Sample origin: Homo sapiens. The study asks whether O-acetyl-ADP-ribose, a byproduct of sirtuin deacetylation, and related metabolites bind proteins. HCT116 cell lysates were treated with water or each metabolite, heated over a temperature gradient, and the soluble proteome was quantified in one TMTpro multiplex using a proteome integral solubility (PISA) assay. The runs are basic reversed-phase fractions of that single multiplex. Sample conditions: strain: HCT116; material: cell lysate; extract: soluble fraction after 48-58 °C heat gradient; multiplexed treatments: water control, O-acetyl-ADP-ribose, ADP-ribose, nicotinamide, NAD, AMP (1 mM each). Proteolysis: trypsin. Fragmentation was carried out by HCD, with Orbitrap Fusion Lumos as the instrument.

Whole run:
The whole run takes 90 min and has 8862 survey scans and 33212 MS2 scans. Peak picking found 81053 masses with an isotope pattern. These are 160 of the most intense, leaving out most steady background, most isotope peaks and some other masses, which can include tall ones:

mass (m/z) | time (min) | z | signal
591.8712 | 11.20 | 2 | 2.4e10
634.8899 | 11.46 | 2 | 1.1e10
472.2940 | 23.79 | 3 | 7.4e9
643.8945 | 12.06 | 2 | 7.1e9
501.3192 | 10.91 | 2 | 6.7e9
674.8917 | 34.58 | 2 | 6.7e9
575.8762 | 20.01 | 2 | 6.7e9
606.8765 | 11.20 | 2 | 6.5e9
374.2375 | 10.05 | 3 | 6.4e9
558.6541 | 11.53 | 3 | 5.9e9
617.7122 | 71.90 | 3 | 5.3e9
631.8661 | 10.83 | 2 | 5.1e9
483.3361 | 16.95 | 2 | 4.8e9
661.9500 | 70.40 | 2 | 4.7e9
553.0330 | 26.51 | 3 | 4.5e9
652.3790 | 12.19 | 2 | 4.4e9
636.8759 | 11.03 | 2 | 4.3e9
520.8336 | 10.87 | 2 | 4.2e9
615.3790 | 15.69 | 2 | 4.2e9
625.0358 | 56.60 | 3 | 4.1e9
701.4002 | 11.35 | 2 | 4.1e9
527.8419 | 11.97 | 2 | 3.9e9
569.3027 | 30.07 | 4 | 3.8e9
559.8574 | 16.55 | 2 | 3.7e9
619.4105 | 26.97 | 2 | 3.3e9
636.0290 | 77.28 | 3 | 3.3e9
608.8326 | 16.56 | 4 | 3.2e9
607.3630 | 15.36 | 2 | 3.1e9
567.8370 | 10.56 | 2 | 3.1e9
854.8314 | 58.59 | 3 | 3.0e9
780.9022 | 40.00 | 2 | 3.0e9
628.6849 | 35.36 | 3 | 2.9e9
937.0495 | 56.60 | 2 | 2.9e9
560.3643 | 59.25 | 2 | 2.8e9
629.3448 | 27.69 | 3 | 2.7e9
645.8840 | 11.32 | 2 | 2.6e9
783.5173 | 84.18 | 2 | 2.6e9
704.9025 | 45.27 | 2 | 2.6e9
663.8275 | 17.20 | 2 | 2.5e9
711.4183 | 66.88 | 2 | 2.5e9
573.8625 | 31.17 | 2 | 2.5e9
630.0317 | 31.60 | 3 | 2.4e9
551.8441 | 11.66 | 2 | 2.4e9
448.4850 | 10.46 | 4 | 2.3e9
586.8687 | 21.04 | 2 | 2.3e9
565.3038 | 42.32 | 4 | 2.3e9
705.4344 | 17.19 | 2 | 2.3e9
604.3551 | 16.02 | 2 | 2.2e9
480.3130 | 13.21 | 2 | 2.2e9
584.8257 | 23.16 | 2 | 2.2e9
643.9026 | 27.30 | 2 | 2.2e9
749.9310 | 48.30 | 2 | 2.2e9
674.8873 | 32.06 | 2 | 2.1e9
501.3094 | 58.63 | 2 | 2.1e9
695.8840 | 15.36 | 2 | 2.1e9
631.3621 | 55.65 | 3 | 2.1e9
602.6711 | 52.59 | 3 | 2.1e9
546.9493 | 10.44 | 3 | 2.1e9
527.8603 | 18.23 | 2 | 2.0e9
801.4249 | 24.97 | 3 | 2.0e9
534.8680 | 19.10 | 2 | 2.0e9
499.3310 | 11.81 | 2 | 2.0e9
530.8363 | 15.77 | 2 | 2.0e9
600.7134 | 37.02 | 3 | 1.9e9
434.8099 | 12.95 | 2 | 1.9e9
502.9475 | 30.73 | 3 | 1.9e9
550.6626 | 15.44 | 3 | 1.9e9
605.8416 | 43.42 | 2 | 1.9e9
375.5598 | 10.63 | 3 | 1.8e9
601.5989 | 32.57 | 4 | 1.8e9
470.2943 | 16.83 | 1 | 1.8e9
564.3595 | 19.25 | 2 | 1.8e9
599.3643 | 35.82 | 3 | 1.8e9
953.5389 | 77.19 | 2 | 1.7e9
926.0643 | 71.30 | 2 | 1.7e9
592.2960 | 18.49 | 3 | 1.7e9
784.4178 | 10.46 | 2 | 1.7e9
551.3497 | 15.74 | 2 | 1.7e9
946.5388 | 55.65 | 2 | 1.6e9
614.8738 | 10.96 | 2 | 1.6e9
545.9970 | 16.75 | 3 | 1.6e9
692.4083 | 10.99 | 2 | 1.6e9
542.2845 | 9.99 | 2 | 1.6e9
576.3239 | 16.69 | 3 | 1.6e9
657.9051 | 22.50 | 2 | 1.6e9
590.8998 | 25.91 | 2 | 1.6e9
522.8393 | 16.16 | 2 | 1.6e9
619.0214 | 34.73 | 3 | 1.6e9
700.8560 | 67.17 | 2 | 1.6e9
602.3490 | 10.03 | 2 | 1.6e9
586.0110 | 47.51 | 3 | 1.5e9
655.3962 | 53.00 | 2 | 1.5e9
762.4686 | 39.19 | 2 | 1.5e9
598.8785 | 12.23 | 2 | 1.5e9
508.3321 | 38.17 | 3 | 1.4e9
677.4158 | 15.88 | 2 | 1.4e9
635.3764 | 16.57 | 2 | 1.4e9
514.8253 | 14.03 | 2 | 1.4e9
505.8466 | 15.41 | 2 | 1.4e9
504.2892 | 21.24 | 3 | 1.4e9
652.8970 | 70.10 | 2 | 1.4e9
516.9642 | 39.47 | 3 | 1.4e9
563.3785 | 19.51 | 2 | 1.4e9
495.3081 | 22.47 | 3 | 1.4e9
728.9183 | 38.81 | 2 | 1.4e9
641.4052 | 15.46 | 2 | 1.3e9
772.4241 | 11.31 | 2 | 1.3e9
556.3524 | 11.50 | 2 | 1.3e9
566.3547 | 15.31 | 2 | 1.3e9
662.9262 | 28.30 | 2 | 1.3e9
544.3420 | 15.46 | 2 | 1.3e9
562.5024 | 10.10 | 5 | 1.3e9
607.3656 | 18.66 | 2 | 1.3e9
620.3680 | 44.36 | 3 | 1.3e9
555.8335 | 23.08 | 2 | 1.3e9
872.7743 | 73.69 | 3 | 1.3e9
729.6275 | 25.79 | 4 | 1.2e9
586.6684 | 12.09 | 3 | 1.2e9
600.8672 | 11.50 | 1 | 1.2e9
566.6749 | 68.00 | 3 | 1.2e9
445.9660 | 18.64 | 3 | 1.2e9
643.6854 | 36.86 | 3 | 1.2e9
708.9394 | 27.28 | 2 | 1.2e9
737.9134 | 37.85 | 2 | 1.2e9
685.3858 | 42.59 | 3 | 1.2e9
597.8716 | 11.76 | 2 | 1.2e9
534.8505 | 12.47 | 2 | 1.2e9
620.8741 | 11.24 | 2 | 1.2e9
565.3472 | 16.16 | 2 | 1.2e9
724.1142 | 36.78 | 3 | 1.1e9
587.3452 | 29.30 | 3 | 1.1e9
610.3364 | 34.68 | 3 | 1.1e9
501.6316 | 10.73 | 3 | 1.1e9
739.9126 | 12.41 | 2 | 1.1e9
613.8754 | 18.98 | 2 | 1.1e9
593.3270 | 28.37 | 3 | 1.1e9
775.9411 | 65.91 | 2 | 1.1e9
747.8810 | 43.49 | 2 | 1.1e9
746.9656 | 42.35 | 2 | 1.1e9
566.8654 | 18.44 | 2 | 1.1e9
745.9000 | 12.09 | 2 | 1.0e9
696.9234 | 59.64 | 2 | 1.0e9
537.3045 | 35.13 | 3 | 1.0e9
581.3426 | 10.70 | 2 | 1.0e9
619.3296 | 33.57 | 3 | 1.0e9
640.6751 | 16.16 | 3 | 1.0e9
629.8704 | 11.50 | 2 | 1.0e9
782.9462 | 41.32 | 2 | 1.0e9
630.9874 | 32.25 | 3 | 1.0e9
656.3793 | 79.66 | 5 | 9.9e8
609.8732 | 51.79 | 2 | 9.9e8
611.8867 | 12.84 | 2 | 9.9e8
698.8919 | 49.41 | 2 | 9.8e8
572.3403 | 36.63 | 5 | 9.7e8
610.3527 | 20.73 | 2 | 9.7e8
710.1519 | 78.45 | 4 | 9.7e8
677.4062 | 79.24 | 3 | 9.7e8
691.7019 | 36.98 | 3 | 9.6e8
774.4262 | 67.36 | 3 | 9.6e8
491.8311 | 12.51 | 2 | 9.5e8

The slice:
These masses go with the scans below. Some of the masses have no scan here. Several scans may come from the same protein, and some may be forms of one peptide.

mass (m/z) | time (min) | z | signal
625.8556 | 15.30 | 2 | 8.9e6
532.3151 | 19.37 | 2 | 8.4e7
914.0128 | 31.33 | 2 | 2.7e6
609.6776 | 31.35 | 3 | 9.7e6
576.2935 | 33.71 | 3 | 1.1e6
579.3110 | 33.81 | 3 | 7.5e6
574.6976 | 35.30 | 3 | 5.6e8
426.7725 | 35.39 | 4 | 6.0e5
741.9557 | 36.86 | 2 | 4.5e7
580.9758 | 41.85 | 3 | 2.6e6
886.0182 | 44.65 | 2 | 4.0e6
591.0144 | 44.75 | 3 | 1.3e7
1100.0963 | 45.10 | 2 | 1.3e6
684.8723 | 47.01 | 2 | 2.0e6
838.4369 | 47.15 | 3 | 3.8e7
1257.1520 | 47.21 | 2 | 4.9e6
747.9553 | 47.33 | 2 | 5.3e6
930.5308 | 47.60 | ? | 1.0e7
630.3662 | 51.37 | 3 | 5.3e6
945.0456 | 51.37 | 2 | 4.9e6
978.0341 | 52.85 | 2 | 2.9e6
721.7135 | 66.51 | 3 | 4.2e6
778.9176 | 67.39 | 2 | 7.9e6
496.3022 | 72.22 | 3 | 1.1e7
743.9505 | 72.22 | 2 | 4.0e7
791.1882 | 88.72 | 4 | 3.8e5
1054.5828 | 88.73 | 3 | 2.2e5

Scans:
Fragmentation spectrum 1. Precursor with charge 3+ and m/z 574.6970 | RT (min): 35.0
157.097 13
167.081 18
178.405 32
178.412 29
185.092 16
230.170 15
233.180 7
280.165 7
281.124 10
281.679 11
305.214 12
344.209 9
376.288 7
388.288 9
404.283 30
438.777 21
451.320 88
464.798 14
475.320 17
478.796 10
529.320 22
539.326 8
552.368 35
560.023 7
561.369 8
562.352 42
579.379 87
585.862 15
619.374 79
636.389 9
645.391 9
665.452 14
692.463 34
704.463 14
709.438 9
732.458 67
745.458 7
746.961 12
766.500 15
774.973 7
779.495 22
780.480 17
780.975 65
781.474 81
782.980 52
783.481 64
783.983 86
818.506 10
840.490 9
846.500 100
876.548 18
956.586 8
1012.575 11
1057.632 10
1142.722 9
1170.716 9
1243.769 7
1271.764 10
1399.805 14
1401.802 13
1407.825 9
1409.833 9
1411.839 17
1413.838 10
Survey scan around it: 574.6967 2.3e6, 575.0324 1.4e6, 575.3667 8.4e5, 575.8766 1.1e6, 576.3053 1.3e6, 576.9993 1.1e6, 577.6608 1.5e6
Peak annotations: y1 +K(tmtpro) (451.320) | y2 +T (552.368) | y3 +L (665.452) | y4 +T (766.500) | b3++ +(tmtpro)-RPE (344.209) | b6 +LGV (956.586) | b6++ (478.796) | b7 +T (1057.632) | b7++ (529.320) | b8 +L (1170.716) | b8++ (585.862) | b9 +T (1271.764) | b9++ (636.389) | y9-H2O (1243.769) | b5-NH3 (840.490) | a8 (1142.722) | cleaved tag (305.214)
Candidate peptides:
  (tmtpro)-RPELGVTLTK(tmtpro) (99%)

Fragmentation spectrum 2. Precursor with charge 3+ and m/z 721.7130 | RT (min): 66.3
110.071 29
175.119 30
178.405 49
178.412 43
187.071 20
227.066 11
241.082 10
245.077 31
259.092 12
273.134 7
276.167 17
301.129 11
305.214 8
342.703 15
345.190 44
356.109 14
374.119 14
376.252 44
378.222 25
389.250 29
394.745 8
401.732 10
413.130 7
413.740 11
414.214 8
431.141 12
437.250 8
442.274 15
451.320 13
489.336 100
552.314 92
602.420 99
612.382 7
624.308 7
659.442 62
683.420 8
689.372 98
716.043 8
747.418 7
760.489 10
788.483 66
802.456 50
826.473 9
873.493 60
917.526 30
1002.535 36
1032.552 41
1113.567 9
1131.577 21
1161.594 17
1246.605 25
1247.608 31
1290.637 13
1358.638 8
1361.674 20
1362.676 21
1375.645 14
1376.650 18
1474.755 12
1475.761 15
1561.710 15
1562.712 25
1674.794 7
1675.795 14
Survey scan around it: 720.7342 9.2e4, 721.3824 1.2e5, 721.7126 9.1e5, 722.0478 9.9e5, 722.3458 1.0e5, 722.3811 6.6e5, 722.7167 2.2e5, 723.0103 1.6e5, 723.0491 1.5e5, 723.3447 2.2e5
Peak annotations: y1 +R (175.119) | y7 (747.418) | b1 +(tmtpro)-H (442.274) | b3++ +IE (342.703) | b4++ +A (378.222) | b5 +A (826.473) | b5++ (413.740) | y6-CH4SO (612.382) | y7-CH4SO (683.420) | immonium H (110.071) | cleaved tag (305.214)
Candidate peptides:
  (tmtpro)-HIEAAFDQEAAAVLM(ox)AR (90%)

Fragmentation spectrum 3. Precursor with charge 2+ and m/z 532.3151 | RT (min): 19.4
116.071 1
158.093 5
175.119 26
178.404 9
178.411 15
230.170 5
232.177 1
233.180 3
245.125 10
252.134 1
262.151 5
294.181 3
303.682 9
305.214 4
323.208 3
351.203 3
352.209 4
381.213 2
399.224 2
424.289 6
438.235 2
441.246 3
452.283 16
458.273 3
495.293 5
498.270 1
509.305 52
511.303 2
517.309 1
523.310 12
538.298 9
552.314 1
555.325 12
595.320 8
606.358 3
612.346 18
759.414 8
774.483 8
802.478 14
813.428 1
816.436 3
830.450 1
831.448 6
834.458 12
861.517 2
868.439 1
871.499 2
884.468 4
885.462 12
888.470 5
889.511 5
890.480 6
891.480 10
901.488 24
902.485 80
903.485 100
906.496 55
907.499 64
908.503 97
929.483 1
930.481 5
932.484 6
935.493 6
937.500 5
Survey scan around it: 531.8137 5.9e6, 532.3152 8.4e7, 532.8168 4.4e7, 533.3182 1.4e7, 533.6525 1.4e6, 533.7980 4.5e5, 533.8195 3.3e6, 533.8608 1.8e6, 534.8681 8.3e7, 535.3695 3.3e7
Peak annotations: y1 +R (175.119) | y2 +S (262.151) | y4 +PV (458.273) | y5 +P (555.325) | y6 +G (612.346) | b1 +(tmtpro)-F (452.283) | b2 +G (509.305) | b3 +P (606.358) | b5 +PV (802.478) | b6 +S (889.511) | y1-NH3 (158.093) | y2-NH3 (245.125) | y4-NH3 (441.246) | y5-NH3 (538.298) | y6-NH3 (595.320) | b6-H2O (871.499) | a1 (424.289) | a5 (774.483) | a6 (861.517) | precursor-H2O++ (523.310) | int GPP (252.134) | int PPV (294.181) | int GPPV (351.203) | int PPVS (381.213) | cleaved tag (305.214)
Candidate peptides:
  (tmtpro)-FGPPVSR (99%)

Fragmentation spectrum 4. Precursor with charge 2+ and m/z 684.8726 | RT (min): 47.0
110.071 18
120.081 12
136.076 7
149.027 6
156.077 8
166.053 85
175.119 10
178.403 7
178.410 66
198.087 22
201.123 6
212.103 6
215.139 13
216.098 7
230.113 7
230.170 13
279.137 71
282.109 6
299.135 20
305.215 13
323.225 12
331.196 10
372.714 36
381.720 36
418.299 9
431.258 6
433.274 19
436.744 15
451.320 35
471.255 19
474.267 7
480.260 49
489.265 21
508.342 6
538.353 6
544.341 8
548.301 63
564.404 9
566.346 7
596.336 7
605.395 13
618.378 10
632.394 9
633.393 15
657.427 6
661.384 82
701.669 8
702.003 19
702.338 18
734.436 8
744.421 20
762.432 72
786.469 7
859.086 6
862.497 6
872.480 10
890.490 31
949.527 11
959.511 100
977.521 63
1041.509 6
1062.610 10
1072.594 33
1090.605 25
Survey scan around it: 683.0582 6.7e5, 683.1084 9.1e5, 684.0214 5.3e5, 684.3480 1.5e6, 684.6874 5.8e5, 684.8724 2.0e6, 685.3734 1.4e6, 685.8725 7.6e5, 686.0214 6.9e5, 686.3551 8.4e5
Peak annotations: y1 +M(ox) (166.053) | y2 +I (279.137) | b1 +(tmtpro)-Q (433.274) | b2 +D (548.301) | b3 +L (661.384) | b4 +T (762.432) | b5 +Q (890.490) | b6 +S (977.521) | b7 +L (1090.605) | y2-CH4SO (215.139) | b4-H2O (744.421) | b5-H2O (872.480) | b6-H2O (959.511) | b7-H2O (1072.594) | a3 (633.393) | a4 (734.436) | a5 (862.497) | a6 (949.527) | a7 (1062.610) | int QS-H2O (198.087) | int SL (201.123) | int TQ-H2O (212.103) | int QS (216.098) | int TQ (230.113) | cleaved tag (305.215)
Candidate peptides:
  (tmtpro)-QDLTQSLIM(ox) (99%)

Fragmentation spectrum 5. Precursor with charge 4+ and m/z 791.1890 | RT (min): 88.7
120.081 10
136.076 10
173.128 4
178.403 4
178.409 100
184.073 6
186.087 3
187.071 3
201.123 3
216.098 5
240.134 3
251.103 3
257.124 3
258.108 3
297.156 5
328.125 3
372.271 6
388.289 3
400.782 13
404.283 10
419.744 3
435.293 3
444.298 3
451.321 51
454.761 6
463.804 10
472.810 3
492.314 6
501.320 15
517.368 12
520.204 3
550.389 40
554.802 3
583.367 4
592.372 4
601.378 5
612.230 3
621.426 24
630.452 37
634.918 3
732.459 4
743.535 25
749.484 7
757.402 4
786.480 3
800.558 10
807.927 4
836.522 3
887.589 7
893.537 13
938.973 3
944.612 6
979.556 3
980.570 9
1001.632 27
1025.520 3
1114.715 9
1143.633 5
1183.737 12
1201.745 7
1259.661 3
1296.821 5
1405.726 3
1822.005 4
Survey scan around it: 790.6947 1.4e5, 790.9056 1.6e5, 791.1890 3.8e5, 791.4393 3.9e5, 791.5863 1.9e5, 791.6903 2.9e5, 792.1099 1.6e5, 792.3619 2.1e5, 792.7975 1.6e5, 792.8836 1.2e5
Peak annotations: y1 +K(tmtpro) (451.321) | y2 +V (550.389) | y3 +A (621.426) | y4 +Q (749.484) | y5 +S (836.522) | y6 +G (893.537) | y7 +S (980.570) | y8 +Y (1143.633) | y10 +FD (1405.726) | b1 +(tmtpro)-V (404.283) | b2 +L (517.368) | b3 +I (630.452) | b4 +L (743.535) | b5 +G (800.558) | b6 +S (887.589) | b7 +G (944.612) | b8 +G (1001.632) | b9 +L (1114.715) | b10 +S (1201.745) | y4-NH3 (732.459) | b10-H2O (1183.737) | b11-H2O (1296.821) | int LS-CO (173.128) | int GQ (186.087) | int GE (187.071) | int LS (201.123) | int SQ (216.098) | int YS (251.103) | int GQA (257.124) | int AGE (258.108) | immonium F (120.081) | immonium Y (136.076)
Candidate peptides:
  (tmtpro)-VLILGSGGLSIGQAGEFDYSGSQAVK(tmtpro) (99%)

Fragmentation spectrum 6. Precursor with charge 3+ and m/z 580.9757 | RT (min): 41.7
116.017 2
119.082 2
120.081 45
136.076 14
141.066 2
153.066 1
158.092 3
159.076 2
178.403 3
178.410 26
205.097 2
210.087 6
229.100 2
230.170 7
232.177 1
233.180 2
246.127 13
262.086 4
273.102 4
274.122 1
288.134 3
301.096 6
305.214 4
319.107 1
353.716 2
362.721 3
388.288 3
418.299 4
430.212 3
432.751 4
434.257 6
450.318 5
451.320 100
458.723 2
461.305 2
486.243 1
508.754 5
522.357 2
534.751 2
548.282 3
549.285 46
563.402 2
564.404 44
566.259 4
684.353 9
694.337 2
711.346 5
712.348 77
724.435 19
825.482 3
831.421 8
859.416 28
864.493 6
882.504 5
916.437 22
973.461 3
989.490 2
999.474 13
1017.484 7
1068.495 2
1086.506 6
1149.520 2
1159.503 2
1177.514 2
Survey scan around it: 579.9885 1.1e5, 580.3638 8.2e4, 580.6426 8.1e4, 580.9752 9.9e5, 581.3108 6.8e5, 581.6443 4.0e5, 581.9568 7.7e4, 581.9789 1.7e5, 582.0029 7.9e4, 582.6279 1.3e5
Peak annotations: y1 +K(tmtpro) (451.320) | y2 +I (564.404) | y3 +C(cam) (724.435) | y3++ (362.721) | y4 +T (825.482) | y5 +G (882.504) | b1 +(tmtpro)-E (434.257) | b2 +D (549.285) | b3 +Y (712.348) | b4 +F (859.416) | b5 +G (916.437) | b6 +T (1017.484) | b7 +C(cam) (1177.514) | y5-H2O (864.493) | y5-H2O++ (432.751) | b3-H2O (694.337) | b6-H2O (999.474) | b7-H2O (1159.503) | a3 (684.353) | a4 (831.421) | a6 (989.490) | a7 (1149.520) | int GT-H2O (141.066) | int GT (159.076) | int FG (205.097) | int C(cam)I-CO (246.127) | int TC(cam) (262.086) | int C(cam)I (274.122) | int GTC(cam)-H2O (301.096) | int GTC(cam) (319.107) | immonium F (120.081) | immonium Y (136.076) | cleaved tag (305.214)
Candidate peptides:
  (tmtpro)-EDYFGTC(cam)IK(tmtpro) (99%)

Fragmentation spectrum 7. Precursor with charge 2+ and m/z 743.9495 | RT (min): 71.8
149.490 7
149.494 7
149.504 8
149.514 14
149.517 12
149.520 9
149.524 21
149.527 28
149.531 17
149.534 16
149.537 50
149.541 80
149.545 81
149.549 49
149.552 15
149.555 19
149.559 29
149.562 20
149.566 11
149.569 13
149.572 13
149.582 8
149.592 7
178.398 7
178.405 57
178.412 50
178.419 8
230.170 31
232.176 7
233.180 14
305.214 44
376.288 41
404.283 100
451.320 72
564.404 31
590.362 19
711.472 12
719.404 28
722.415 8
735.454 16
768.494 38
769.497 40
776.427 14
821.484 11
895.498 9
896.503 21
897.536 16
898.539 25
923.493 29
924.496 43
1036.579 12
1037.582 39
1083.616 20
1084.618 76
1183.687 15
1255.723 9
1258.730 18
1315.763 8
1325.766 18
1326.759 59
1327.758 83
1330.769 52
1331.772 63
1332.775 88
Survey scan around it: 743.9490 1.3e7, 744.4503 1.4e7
Peak annotations: y1 +K(tmtpro) (451.320) | y2 +I (564.404) | y3 +F (711.472) | y4 +G (768.494) | y5 +E (897.536) | y6 +W (1083.616) | b1 +(tmtpro)-V (404.283) | b2 +W (590.362) | b3 +E (719.404) | b4 +G (776.427) | b5 +F (923.493) | b6 +I (1036.579) | a1 (376.288) | a5 (895.498) | cleaved tag (305.214)
Candidate peptides:
  (tmtpro)-VWEGFIK(tmtpro) (99%)

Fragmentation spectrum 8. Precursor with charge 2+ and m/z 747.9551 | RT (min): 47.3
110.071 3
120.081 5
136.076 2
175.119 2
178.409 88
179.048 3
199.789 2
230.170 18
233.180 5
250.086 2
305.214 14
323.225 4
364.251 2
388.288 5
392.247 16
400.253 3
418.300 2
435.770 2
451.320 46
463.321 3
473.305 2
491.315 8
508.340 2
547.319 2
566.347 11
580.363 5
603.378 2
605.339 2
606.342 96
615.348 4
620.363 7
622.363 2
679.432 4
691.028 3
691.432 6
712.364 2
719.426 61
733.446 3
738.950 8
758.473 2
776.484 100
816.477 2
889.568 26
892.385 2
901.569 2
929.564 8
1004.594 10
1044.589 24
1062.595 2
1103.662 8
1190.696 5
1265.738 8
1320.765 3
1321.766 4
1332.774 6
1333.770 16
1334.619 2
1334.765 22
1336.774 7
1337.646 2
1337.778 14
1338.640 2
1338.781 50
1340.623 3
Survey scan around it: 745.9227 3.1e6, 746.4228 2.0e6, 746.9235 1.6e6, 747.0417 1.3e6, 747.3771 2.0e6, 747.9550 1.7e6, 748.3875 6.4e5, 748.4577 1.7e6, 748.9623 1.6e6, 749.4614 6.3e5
Peak annotations: y1 +K(tmtpro) (451.320) | y2 +D (566.347) | y3 +L (679.432) | y4 +P (776.484) | y5 +I (889.568) | y6 +D (1004.594) | y7 +V (1103.662) | b1 +(tmtpro)-S (392.247) | b2 +V (491.315) | b3 +D (606.342) | b4 +I (719.426) | b5 +P (816.477) | b6 +L (929.564) | b7 +D (1044.589) | y4-H2O (758.473) | b2-H2O (473.305) | a1 (364.251) | a2 (463.321) | a4 (691.432) | a6 (901.569) | precursor-H2O++ (738.950) | cleaved tag (305.214)
Candidate peptides:
  (tmtpro)-SVDIPLDK(tmtpro) (99%)

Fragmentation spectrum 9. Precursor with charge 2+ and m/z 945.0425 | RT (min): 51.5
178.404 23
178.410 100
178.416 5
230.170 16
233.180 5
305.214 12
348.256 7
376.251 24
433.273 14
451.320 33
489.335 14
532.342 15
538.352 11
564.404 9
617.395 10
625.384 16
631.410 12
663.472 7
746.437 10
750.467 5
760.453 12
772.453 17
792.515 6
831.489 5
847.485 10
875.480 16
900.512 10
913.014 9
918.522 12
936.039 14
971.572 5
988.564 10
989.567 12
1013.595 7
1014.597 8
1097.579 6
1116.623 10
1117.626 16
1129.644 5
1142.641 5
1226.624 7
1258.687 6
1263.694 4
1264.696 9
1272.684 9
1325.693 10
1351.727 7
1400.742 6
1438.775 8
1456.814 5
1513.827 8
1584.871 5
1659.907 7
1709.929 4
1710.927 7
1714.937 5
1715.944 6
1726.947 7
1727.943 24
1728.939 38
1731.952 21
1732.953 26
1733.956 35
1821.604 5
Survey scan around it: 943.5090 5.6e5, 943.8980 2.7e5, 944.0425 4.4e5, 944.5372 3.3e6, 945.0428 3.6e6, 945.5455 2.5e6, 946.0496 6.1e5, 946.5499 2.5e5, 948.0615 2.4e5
Peak annotations: y1 +K(tmtpro) (451.320) | y2 +S (538.352) | y3 +S (625.384) | y4 +F (772.453) | y5 +Q (900.512) | y6 +L (1013.595) | y7 +E (1142.641) | b1 +(tmtpro)-A (376.251) | b2 +L (489.335) | b3 +Q (617.395) | b4 +E (746.437) | b5 +E (875.480) | b6 +L (988.564) | b7 +Q (1116.623) | b8 +F (1263.694) | a1 (348.256) | a5 (847.485) | cleaved tag (305.214) | b6 isotope (989.567) | y6 isotope (1014.597) | b7 isotope (1117.626) | b8 isotope (1264.696)
Candidate peptides:
  (tmtpro)-ALQEELQFSSK(tmtpro) selected as M+1 (99%)

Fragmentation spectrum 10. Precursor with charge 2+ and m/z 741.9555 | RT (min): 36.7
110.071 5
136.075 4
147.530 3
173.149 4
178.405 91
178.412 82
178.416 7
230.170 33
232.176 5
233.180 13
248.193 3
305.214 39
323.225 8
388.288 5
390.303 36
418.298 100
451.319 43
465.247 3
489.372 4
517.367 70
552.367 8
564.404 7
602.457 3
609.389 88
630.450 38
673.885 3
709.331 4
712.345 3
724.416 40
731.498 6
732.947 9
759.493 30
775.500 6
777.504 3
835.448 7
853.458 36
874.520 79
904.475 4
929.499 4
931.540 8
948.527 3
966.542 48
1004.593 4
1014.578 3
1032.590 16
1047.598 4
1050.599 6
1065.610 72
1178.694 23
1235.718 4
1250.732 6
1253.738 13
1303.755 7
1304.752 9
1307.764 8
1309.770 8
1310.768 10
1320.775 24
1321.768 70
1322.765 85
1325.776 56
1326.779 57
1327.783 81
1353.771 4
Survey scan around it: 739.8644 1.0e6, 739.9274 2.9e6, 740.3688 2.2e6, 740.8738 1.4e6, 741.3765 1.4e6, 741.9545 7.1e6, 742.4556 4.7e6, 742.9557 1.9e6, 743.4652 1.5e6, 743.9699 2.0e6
Peak annotations: y1 +K(tmtpro) (451.319) | y2 +T (552.367) | y3 +G (609.389) | y4 +D (724.416) | y5 +E (853.458) | y6 +L (966.542) | y7 +V (1065.610) | b1 +(tmtpro)-I (418.298) | b2 +V (517.367) | b3 +L (630.450) | b4 +E (759.493) | b5 +D (874.520) | b6 +G (931.540) | b7 +T (1032.590) | y5-H2O (835.448) | y6-H2O (948.527) | y7-H2O (1047.598) | b7-H2O (1014.578) | a1 (390.303) | a2 (489.372) | a3 (602.457) | a4 (731.498) | a7 (1004.593) | precursor-H2O++ (732.947) | cleaved tag (305.214)
Candidate peptides:
  (tmtpro)-IVLEDGTK(tmtpro) (99%)

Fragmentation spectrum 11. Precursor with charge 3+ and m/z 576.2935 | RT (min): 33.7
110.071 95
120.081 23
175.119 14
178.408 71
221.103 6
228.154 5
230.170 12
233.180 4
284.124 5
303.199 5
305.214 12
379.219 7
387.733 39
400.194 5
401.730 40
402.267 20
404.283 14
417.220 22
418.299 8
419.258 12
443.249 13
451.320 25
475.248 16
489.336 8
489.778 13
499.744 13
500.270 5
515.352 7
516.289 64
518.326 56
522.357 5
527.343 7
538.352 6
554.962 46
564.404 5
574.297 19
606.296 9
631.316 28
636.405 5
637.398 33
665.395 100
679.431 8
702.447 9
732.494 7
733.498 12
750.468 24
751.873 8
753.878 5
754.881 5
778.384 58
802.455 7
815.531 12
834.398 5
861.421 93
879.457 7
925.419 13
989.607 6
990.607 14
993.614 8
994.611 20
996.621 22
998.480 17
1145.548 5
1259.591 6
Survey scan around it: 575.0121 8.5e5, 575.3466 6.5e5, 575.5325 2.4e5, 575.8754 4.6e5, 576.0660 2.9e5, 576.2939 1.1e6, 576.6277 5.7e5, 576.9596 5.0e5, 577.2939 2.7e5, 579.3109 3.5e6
Peak annotations: y1 +R (175.119) | y4 +GGQ (417.220) | y5 +V (516.289) | y6 +D (631.316) | y7 +F (778.384) | y8 +M(ox) (925.419) | b1 +(tmtpro)-V (404.283) | b2 +N (518.326) | b3 +F (665.395) | b4 +H (802.455) | b4++ (401.730) | b5++ +M(ox) (475.248) | b7++ +FD (606.296) | y4-NH3 (400.194) | y8-CH4SO (861.421) | y9-CH4SO (998.480) | y10-CH4SO (1145.548) | y11-CH4SO (1259.591) | a3 (637.398) | precursor-CH4SO+++ (554.962) | immonium H (110.071) | immonium F (120.081) | cleaved tag (305.214)
Candidate peptides:
  (tmtpro)-VNFHM(ox)FDVGGQR (99%)

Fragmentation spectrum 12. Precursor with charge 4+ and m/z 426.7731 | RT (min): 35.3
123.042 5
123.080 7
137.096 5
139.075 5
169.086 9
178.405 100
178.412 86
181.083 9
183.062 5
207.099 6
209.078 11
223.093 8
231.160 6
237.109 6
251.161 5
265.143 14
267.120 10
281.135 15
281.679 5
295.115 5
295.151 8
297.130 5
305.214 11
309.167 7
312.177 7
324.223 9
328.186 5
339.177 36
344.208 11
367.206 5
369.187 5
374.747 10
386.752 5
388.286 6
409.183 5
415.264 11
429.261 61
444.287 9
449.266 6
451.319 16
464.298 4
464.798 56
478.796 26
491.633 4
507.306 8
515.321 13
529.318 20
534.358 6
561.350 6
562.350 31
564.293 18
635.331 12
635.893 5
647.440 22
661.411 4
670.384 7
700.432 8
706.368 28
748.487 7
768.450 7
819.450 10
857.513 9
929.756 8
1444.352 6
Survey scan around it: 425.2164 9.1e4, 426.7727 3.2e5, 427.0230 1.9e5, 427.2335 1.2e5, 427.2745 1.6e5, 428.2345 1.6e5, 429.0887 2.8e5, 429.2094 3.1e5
Relative to scan 1, the neutral mass is about 18.01 Da lighter. Shared peaks include scan 1's b3++, b6++, b7++ and y1. Moved by the same mass: that scan's y2 to 534.358, y3 to 647.440, y4 to 748.487.
Peak annotations: y1 +K(tmtpro) (451.319) | y2 +T(-h2o) (534.358) | y3 +L (647.440) | y3++ (324.223) | y4 +T (748.487) | y4++ (374.747) | b1++ +(tmtpro)-R (231.160) | b3++ +PE (344.208) | b5 +LG (857.513) | b5++ (429.261) | b6++ +V (478.796) | b7++ +T (529.318) | b3-NH3 (670.384) | cleaved tag (305.214)
Candidate peptides:
  (tmtpro)-RPELGVTLT(-h2o)K(tmtpro) (90%)

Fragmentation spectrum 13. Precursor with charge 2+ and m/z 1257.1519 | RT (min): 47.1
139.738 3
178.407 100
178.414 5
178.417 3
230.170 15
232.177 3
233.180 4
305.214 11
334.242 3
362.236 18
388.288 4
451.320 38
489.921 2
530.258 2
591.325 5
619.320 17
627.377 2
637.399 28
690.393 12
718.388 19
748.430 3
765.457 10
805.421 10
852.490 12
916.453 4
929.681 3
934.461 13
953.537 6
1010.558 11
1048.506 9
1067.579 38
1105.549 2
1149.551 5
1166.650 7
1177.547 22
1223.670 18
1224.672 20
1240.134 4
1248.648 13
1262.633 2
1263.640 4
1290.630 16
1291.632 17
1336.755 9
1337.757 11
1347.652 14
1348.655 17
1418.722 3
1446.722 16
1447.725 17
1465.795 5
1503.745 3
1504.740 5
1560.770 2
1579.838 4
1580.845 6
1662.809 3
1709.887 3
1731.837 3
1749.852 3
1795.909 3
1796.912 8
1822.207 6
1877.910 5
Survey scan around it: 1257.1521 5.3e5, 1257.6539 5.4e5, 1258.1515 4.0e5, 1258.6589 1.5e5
Peak annotations: y1 +K(tmtpro) (451.320) | y2 +W (637.399) | y3 +Q (765.457) | y4 +S (852.490) | y5 +T (953.537) | y6 +G (1010.558) | y7 +G (1067.579) | y8 +V (1166.650) | y9 +G (1223.670) | y10 +L (1336.755) | y11 +E (1465.795) | y12 +N (1579.838) | y14 +SE (1795.909) | b1 +(tmtpro)-G (362.236) | b3 +PC(cam) (619.320) | b4 +V (718.388) | b5 +S (805.421) | b6 +E (934.461) | b7 +N (1048.506) | b8 +E (1177.547) | b9 +L (1290.630) | b10 +G (1347.652) | b11 +V (1446.722) | b12 +G (1503.745) | b13 +G (1560.770) | y3-NH3 (748.430) | b6-H2O (916.453) | a1 (334.242) | a3 (591.325) | a4 (690.393) | a8 (1149.551) | a9 (1262.633) | a11 (1418.722) | precursor-NH3++ (1248.648) | cleaved tag (305.214) | y9 isotope (1224.672) | b9 isotope (1291.632) | y10 isotope (1337.757) | b10 isotope (1348.655) | b11 isotope (1447.725) | y12 isotope (1580.845)
Candidate peptides:
  (tmtpro)-GPC(cam)VSENELGVGGTSQWK(tmtpro) (99%)

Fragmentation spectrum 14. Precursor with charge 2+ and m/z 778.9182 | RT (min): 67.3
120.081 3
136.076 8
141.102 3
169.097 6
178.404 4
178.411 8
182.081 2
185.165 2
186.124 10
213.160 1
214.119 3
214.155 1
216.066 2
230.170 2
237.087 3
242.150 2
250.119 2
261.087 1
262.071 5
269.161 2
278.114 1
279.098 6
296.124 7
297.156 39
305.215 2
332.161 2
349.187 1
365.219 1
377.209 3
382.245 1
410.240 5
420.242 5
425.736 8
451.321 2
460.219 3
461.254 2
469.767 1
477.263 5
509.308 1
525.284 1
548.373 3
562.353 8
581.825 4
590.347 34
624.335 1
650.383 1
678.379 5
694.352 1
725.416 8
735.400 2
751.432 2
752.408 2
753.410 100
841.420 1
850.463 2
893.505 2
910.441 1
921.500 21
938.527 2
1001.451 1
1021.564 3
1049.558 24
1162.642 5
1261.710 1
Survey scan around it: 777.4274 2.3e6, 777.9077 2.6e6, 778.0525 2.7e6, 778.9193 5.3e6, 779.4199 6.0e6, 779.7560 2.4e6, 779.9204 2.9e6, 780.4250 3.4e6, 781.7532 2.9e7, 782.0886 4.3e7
Peak annotations: y1 +Y (182.081) | y2 +N (296.124) | b1 +(tmtpro)-D (420.242) | b2 +G (477.263) | b3 +I (590.347) | b4 +Y (753.410) | b5 +P (850.463) | b6 +A (921.500) | b7 +Q (1049.558) | b8 +L (1162.642) | b9 +V (1261.710) | y2-H2O (278.114) | y2-NH3 (279.098) | b4-H2O (735.400) | a3 (562.353) | a4 (725.416) | a6 (893.505) | a7 (1021.564) | int PA-CO (141.102) | int PA (169.097) | int LV-CO (185.165) | int VN-CO (186.124) | int LV (213.160) | int VN (214.119) | int QL-CO (214.155) | int QL (242.150) | int PAQ (297.156) | int YPA (332.161) | int PAQL (410.240) | int YPAQ (460.219) | int PAQLV (509.308) | immonium Y (136.076) | cleaved tag (305.215)
Candidate peptides:
  (tmtpro)-DGIYPAQLVNY (99%)

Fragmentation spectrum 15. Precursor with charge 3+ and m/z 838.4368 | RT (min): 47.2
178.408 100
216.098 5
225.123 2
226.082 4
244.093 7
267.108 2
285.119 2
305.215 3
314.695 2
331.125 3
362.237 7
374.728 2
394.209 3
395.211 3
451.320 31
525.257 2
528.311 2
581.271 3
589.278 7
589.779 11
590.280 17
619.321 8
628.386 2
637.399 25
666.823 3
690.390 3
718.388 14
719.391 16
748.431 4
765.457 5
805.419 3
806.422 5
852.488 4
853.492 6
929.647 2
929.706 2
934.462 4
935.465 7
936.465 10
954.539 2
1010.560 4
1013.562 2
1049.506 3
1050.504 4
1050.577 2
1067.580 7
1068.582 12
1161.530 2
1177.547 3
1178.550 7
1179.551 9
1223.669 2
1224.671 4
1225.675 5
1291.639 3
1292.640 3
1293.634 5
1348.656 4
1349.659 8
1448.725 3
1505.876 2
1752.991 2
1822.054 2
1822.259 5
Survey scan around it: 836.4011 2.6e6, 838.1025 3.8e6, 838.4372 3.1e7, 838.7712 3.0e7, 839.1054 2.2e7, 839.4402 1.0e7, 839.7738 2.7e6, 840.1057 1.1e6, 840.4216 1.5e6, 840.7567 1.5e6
Same neutral mass as scan 13, in a different charge state and at about the same time. Shared peaks include scan 13's b8, y1, y2, y3, y4, y6, y7 and y9.
Peak annotations: y1 +K(tmtpro) (451.320) | y2 +W (637.399) | y3 +Q (765.457) | y4 +S (852.488) | y6 +GT (1010.560) | y7 +G (1067.580) | y9 +GV (1223.669) | b1 +(tmtpro)-G (362.237) | b3 +PC(cam) (619.321) | b4 +V (718.388) | b5 +S (805.419) | b6 +E (934.462) | b8 +NE (1177.547) | y3-NH3 (748.431) | a4 (690.390) | int GGT (216.098) | int SEN (331.125) | cleaved tag (305.215)
Candidate peptides:
  (tmtpro)-GPC(cam)VSENELGVGGTSQWK(tmtpro) (99%)

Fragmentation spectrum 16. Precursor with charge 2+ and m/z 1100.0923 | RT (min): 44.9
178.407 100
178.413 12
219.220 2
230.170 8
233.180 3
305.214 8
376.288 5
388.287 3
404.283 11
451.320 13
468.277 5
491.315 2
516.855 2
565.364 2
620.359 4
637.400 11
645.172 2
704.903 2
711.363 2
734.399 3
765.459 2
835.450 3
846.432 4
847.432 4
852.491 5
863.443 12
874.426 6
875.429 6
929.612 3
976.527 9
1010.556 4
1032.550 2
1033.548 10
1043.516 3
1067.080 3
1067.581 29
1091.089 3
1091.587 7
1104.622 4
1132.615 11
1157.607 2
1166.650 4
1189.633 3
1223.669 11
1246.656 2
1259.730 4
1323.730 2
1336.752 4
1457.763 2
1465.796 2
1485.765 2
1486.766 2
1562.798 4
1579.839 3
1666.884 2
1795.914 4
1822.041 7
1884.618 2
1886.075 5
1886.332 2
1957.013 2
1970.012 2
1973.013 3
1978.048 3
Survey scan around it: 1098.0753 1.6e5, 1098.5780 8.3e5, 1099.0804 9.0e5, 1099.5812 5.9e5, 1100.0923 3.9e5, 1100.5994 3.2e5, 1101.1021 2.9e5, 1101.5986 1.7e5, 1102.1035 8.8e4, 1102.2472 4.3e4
Against scan 15, the neutral mass is about 314.12 Da lighter. The peaks in common include that scan's y1, y2, y3, y4, y6, y7 and y9. Moved by the same mass: scan 15's b6 to 620.359 (b3 here), b8 to 863.443 (b5 here).
Peak annotations: y1 +K(tmtpro) (451.320) | y2 +W (637.400) | y3 +Q (765.459) | y4 +S (852.491) | y6 +GT (1010.556) | y7 +G (1067.581) | y8 +V (1166.650) | y9 +G (1223.669) | y10 +L (1336.752) | y11 +E (1465.796) | y12 +N (1579.839) | y14 +SE (1795.914) | b1 +(tmtpro)-V (404.283) | b2 +S (491.315) | b3 +E (620.359) | b4 +N (734.399) | b5 +E (863.443) | b6 +L (976.527) | b7 +G (1033.548) | b8 +V (1132.615) | b9 +G (1189.633) | b10 +G (1246.656) | b13 +TSQ (1562.798) | a1 (376.288) | a5 (835.450) | a8 (1104.622) | precursor-H2O++ (1091.089) | precursor-NH3++ (1091.587) | cleaved tag (305.214)
Candidate peptides:
  (tmtpro)-VSENELGVGGTSQWK(tmtpro) (90%)

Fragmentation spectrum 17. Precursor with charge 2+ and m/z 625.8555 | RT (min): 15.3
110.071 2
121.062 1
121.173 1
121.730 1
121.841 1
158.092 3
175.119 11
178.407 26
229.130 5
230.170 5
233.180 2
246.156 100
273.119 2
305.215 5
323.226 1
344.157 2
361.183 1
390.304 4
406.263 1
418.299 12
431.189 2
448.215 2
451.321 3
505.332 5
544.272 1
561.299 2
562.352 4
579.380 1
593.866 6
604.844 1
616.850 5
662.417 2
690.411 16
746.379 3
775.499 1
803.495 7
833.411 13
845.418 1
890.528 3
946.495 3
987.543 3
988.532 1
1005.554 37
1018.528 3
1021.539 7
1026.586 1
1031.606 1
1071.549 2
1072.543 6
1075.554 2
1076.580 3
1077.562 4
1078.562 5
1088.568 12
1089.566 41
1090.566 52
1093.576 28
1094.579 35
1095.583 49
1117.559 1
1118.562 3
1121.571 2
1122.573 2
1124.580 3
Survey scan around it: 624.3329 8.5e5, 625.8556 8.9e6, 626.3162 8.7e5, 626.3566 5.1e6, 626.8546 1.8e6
Peak annotations: y1 +R (175.119) | y2 +A (246.156) | y3 +D (361.183) | y4 +S (448.215) | y5 +L (561.299) | y7 +GQ (746.379) | y8 +S (833.411) | b1 +(tmtpro)-L (418.299) | b2 +S (505.332) | b3 +G (562.352) | b4 +Q (690.411) | b5 +L (803.495) | b6 +S (890.528) | b7 +D (1005.554) | y1-NH3 (158.092) | y2-NH3 (229.130) | y3-NH3 (344.157) | y4-NH3 (431.189) | y5-NH3 (544.272) | b7-H2O (987.543) | b7-NH3 (988.532) | a1 (390.304) | a4 (662.417) | a5 (775.499) | precursor-H2O++ (616.850) | int SGQ (273.119) | cleaved tag (305.215)
Candidate peptides:
  (tmtpro)-LSGQLSDAR (99%)

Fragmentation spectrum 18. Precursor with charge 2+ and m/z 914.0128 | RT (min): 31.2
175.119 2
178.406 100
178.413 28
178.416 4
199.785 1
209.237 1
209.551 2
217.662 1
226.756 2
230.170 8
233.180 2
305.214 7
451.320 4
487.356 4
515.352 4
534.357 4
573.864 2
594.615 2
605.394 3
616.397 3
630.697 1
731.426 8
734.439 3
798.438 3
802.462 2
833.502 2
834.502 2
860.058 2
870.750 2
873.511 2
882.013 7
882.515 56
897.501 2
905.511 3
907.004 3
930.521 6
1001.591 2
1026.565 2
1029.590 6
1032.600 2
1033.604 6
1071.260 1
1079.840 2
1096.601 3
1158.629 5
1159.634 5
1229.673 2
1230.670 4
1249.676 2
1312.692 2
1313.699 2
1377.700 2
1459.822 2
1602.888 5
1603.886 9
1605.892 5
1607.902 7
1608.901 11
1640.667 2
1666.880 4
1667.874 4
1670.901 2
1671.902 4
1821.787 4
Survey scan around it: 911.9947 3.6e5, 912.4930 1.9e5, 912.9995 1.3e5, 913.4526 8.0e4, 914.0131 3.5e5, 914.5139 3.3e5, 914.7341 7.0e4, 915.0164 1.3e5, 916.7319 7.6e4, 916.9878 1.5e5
Peak annotations: y1 +K(tmtpro) (451.320) | y4 +EAM(ox) (798.438) | y5 +V (897.501) | y7 +AQ (1096.601) | b2 +(tmtpro)-PL (515.352) | b3 +T (616.397) | b4 +D (731.426) | b5 +A (802.462) | b6 +Q (930.521) | b7 +V (1029.590) | b8 +E (1158.629) | b9 +A (1229.673) | y2-CH4SO (534.357) | y3-CH4SO (605.394) | y4-CH4SO (734.439) | y5-CH4SO (833.502) | y7-CH4SO (1032.600) | a2 (487.356) | a7 (1001.591) | precursor-CH4SO++ (882.013) | cleaved tag (305.214) | b8 isotope (1159.634)
Candidate peptides:
  (tmtpro)-PLTDAQVEAM(ox)K(tmtpro) (90%)

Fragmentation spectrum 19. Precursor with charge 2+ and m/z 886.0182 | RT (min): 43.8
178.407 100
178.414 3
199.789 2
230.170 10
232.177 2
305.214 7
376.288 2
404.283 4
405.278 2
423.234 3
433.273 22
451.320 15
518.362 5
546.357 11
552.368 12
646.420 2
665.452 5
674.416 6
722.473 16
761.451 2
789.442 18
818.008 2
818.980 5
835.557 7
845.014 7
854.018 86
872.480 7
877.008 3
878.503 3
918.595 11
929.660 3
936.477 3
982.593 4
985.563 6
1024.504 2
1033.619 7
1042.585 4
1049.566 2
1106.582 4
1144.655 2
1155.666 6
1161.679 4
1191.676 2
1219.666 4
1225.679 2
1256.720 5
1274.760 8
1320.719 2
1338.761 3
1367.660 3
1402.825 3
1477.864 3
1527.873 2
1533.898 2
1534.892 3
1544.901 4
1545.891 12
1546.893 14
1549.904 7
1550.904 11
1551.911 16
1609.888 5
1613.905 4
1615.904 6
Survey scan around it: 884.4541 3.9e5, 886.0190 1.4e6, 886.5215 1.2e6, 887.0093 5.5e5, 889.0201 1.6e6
Peak annotations: y1 +K(tmtpro) (451.320) | y2 +T (552.368) | y3 +L (665.452) | y4 +G (722.473) | y5 +L (835.557) | y6 +M(ox) (982.593) | y8 +QD (1225.679) | y9 +I (1338.761) | b1 +(tmtpro)-Q (433.273) | b2 +I (546.357) | b3 +Q (674.416) | b4 +D (789.442) | b5 +M(ox) (936.477) | b6 +L (1049.566) | b7 +G (1106.582) | b8 +L (1219.666) | b9 +T (1320.719) | y6-CH4SO (918.595) | y7-CH4SO (1033.619) | y8-CH4SO (1161.679) | y9-CH4SO (1274.760) | b5-CH4SO (872.480) | b6-CH4SO (985.563) | b7-CH4SO (1042.585) | b8-CH4SO (1155.666) | b9-CH4SO (1256.720) | a1 (405.278) | a2 (518.362) | a3 (646.420) | a4 (761.451) | a8 (1191.676) | precursor-CH4SO++ (854.018) | precursor-H2O++ (877.008) | cleaved tag (305.214)
Candidate peptides:
  (tmtpro)-QIQDM(ox)LGLTK(tmtpro) (99%)

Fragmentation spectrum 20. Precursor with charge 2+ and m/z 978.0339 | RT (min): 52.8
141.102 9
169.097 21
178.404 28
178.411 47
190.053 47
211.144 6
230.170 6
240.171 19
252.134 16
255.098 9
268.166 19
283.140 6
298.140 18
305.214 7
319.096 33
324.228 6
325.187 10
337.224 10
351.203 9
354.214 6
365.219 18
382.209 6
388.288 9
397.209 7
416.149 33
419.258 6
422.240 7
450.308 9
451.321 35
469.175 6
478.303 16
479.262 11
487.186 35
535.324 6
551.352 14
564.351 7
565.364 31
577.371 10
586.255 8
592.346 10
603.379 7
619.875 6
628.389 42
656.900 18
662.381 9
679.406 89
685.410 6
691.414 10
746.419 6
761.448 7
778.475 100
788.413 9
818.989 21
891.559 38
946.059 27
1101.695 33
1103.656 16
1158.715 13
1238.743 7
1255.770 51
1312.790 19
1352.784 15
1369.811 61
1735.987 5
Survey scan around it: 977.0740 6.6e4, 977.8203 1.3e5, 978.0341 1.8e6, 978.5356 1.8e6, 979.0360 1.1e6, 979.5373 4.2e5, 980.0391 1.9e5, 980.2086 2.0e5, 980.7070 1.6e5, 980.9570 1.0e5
Peak annotations: y1 +K(tmtpro) (451.321) | y2 +N (565.364) | y3 +N (679.406) | y4 +V (778.475) | y5 +I (891.559) | y7 +PL (1101.695) | y8 +G (1158.715) | y9 +P (1255.770) | y9++ (628.389) | y10 +G (1312.790) | y10++ (656.900) | y11 +G (1369.811) | y11++ (685.410) | y14++ +PAV (818.989) | b1 +(ac)-M(ox) (190.053) | b2 +E (319.096) | b3 +P (416.149) | b4 +A (487.186) | b5 +V (586.255) | y3-NH3 (662.381) | y4-NH3 (761.448) | y9-NH3 (1238.743) | y9-NH3++ (619.875) | y11-NH3 (1352.784) | b2-CH4SO (255.098) | b4-H2O (469.175) | int PA-CO (141.102) | int PA (169.097) | int PL (211.144) | int PGP (252.134) | int PAV (268.166) | int EPA (298.140) | int PLI (324.228) | int PAVG (325.187) | int PGPL (365.219) | int PAVGG (382.209) | int EPAV (397.209) | int PGPLI (478.303) | int PAVGGP (479.262) | int PGPLIV (577.371) | cleaved tag (305.214)
Candidate peptides:
  (ac)-M(ox)EPAVGGPGPLIVNNK(tmtpro) (99%)

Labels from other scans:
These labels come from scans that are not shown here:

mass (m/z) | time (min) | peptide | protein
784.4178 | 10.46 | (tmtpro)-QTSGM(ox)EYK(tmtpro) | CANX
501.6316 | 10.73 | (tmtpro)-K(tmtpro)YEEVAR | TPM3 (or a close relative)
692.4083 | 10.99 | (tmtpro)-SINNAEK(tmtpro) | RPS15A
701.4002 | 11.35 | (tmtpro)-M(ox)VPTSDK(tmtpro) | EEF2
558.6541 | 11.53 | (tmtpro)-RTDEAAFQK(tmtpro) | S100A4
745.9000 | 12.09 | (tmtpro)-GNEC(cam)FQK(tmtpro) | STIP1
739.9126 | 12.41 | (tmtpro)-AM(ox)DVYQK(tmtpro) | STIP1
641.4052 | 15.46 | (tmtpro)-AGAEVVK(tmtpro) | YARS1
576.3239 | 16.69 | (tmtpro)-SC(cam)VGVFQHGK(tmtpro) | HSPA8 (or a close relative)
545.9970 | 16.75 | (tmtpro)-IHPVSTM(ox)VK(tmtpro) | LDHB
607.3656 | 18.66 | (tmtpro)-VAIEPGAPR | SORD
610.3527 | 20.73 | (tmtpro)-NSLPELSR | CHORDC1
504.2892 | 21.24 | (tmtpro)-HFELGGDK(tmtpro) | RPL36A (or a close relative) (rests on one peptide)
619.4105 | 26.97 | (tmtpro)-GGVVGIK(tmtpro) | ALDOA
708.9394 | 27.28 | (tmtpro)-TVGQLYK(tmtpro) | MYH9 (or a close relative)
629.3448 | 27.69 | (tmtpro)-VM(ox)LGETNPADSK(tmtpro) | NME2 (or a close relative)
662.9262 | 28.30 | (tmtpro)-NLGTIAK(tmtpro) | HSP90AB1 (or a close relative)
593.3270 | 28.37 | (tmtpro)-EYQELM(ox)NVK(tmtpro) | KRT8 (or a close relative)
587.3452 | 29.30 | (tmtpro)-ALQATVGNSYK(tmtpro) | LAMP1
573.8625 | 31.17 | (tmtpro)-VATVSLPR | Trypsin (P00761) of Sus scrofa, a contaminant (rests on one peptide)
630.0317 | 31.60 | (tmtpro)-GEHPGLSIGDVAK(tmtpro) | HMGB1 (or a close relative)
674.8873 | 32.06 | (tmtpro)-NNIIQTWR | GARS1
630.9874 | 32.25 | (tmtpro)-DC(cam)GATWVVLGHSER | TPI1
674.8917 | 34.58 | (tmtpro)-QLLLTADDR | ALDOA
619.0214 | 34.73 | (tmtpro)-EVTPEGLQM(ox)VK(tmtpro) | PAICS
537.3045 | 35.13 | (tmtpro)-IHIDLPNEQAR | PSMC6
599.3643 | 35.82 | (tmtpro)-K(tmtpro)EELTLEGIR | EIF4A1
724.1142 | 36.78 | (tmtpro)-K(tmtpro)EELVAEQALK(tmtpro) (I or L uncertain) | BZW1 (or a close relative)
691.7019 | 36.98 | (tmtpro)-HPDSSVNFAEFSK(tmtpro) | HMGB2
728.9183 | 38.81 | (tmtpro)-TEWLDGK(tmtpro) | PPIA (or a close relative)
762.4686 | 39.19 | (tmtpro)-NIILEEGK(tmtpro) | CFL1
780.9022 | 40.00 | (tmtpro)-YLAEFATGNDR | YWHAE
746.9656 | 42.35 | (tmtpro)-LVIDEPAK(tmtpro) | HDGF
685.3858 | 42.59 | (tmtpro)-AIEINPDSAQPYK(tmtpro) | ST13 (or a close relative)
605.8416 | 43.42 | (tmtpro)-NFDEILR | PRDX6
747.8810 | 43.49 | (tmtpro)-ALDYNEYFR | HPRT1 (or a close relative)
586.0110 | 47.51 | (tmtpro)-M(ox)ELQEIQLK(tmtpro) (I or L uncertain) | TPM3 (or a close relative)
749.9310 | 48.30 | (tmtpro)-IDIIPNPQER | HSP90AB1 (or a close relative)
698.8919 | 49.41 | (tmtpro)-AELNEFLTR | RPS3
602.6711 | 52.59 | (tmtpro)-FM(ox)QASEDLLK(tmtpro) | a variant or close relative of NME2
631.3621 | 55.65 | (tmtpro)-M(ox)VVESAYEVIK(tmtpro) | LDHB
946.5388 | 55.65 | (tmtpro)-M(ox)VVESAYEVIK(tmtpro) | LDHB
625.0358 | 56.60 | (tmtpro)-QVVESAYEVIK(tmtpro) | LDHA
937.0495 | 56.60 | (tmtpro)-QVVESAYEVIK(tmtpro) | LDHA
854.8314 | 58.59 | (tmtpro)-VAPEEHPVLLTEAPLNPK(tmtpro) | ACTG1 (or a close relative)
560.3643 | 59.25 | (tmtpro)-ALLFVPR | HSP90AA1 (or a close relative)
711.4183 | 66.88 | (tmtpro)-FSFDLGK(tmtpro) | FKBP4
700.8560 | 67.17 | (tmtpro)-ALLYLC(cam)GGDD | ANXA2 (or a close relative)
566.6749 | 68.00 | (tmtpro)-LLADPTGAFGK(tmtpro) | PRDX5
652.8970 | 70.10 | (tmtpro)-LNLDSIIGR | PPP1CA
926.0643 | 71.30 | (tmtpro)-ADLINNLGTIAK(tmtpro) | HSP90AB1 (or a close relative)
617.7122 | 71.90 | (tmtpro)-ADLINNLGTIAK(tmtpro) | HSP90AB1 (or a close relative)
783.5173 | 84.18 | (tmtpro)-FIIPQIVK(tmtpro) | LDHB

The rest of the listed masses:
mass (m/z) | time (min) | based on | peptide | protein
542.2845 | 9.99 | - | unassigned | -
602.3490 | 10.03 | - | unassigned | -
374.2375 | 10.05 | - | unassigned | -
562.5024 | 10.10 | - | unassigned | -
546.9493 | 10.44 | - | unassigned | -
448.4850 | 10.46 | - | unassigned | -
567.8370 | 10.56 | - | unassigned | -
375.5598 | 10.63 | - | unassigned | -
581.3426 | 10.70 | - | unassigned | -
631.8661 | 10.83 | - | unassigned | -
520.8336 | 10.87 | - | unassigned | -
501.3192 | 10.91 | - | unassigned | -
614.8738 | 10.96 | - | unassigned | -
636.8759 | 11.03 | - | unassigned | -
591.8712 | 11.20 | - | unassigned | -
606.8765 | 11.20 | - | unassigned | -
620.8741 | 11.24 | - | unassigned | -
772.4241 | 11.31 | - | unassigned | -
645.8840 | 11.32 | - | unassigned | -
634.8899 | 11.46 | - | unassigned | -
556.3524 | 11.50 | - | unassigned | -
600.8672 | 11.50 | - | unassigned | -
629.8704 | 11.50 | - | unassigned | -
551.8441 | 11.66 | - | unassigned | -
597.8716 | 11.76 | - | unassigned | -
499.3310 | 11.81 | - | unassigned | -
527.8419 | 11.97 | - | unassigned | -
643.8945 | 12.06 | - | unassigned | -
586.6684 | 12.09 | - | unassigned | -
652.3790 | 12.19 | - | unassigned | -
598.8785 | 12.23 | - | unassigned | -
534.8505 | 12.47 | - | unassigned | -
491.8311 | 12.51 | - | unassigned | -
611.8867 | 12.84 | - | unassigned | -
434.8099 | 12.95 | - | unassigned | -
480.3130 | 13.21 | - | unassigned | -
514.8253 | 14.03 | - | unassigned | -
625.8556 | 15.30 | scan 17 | (tmtpro)-LSGQLSDAR | CUEDC2
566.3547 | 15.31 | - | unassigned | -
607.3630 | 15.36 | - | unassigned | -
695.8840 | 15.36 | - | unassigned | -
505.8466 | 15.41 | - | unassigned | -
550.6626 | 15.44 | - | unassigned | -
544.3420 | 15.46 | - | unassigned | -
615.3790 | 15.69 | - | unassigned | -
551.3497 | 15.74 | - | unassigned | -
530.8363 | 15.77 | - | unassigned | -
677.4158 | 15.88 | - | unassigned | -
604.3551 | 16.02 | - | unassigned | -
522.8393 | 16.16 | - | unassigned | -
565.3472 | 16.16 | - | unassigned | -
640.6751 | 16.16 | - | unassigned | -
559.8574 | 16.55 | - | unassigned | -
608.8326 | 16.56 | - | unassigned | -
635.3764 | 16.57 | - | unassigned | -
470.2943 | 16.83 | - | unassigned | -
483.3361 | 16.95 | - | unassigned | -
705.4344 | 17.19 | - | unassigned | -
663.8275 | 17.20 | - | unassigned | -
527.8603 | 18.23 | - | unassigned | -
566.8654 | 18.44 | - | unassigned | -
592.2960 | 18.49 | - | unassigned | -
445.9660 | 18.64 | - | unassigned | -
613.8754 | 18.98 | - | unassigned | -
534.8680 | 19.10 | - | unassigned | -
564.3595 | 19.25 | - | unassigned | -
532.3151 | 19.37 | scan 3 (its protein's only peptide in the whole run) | (tmtpro)-FGPPVSR | LAGE3 (rests on one peptide)
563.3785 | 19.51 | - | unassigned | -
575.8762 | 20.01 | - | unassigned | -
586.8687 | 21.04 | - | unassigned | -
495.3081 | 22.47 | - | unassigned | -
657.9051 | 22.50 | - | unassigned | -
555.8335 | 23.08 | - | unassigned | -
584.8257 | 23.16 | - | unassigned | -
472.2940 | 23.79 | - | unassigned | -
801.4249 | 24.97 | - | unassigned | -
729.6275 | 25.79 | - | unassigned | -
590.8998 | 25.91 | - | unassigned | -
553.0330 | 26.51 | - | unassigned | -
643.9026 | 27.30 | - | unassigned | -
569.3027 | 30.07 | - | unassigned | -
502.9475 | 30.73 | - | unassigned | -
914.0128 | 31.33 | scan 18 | (tmtpro)-PLTDAQVEAM(ox)K(tmtpro) | SYMPK
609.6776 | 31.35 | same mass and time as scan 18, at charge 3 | (tmtpro)-PLTDAQVEAM(ox)K(tmtpro) | SYMPK
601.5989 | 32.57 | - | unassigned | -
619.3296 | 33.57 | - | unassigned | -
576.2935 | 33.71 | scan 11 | (tmtpro)-VNFHM(ox)FDVGGQR | GNAS (or a close relative)
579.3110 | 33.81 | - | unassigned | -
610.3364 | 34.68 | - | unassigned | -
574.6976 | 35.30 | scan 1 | (tmtpro)-RPELGVTLTK(tmtpro) | GYG1
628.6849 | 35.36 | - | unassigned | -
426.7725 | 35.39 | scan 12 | (tmtpro)-RPELGVTLT(-h2o)K(tmtpro) | GYG1
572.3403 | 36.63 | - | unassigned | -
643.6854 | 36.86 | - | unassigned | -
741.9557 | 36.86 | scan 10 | (tmtpro)-IVLEDGTK(tmtpro) | CPS1
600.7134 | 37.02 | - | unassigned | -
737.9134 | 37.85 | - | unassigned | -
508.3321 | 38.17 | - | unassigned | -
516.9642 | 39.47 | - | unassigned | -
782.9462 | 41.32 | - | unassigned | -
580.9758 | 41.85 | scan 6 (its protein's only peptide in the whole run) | (tmtpro)-EDYFGTC(cam)IK(tmtpro) | AJUBA (rests on one peptide)
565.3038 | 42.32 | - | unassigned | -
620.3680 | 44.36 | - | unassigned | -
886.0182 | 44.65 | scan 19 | (tmtpro)-QIQDM(ox)LGLTK(tmtpro) | SEC23B
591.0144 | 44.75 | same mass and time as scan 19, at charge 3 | (tmtpro)-QIQDM(ox)LGLTK(tmtpro) | SEC23B
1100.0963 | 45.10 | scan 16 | (tmtpro)-VSENELGVGGTSQWK(tmtpro) | SEC23B
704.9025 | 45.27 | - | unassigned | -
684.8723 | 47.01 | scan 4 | (tmtpro)-QDLTQSLIM(ox) | SEC23B (or a close relative)
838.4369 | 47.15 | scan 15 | (tmtpro)-GPC(cam)VSENELGVGGTSQWK(tmtpro) | SEC23B
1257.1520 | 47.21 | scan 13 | (tmtpro)-GPC(cam)VSENELGVGGTSQWK(tmtpro) | SEC23B
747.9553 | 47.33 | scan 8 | (tmtpro)-SVDIPLDK(tmtpro) | RPL27
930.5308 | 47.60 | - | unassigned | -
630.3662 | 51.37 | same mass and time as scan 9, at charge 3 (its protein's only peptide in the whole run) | (tmtpro)-ALQEELQFSSK(tmtpro) selected as M+1 | ARHGEF18 (rests on one peptide)
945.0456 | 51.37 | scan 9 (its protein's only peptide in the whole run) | (tmtpro)-ALQEELQFSSK(tmtpro) selected as M+1 | ARHGEF18 (rests on one peptide)
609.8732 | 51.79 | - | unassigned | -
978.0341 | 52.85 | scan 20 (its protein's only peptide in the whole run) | (ac)-M(ox)EPAVGGPGPLIVNNK(tmtpro) | STRIP1 (rests on one peptide)
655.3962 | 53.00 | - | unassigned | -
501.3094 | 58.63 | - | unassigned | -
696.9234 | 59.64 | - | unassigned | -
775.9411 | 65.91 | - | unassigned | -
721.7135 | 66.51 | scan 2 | (tmtpro)-HIEAAFDQEAAAVLM(ox)AR | SEC23B
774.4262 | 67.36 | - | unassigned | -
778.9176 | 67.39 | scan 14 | (tmtpro)-DGIYPAQLVNY | HIP1R
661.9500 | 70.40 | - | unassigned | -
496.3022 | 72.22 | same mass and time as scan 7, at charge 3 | (tmtpro)-VWEGFIK(tmtpro) | SYMPK
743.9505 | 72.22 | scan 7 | (tmtpro)-VWEGFIK(tmtpro) | SYMPK
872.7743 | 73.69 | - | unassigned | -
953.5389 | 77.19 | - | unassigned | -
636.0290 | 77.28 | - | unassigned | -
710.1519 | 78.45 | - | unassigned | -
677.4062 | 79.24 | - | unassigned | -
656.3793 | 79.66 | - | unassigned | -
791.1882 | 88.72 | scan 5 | (tmtpro)-VLILGSGGLSIGQAGEFDYSGSQAVK(tmtpro) | CPS1
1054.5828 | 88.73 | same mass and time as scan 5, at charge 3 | (tmtpro)-VLILGSGGLSIGQAGEFDYSGSQAVK(tmtpro) | CPS1

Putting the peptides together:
- Scans 2, 4, 13, 15, 16 and 19: 5 peptides of Protein transport protein Sec23B (SEC23B, Q15437). These scans cover residues 199-208, 432-449, 514-530 and 612-620 of its 767 residues. 1 of the peptides could also come from a close relative.
- Scans 5 and 10: 2 peptides of Carbamoyl-phosphate synthase [ammonia], mitochondrial (CPS1, P31327). These scans cover residues 48-55 and 425-450 of its 1500 residues.
- Scans 7 and 18: 2 peptides of Symplekin (SYMPK, Q92797). These scans cover residues 552-562 and 1034-1040 of its 1274 residues.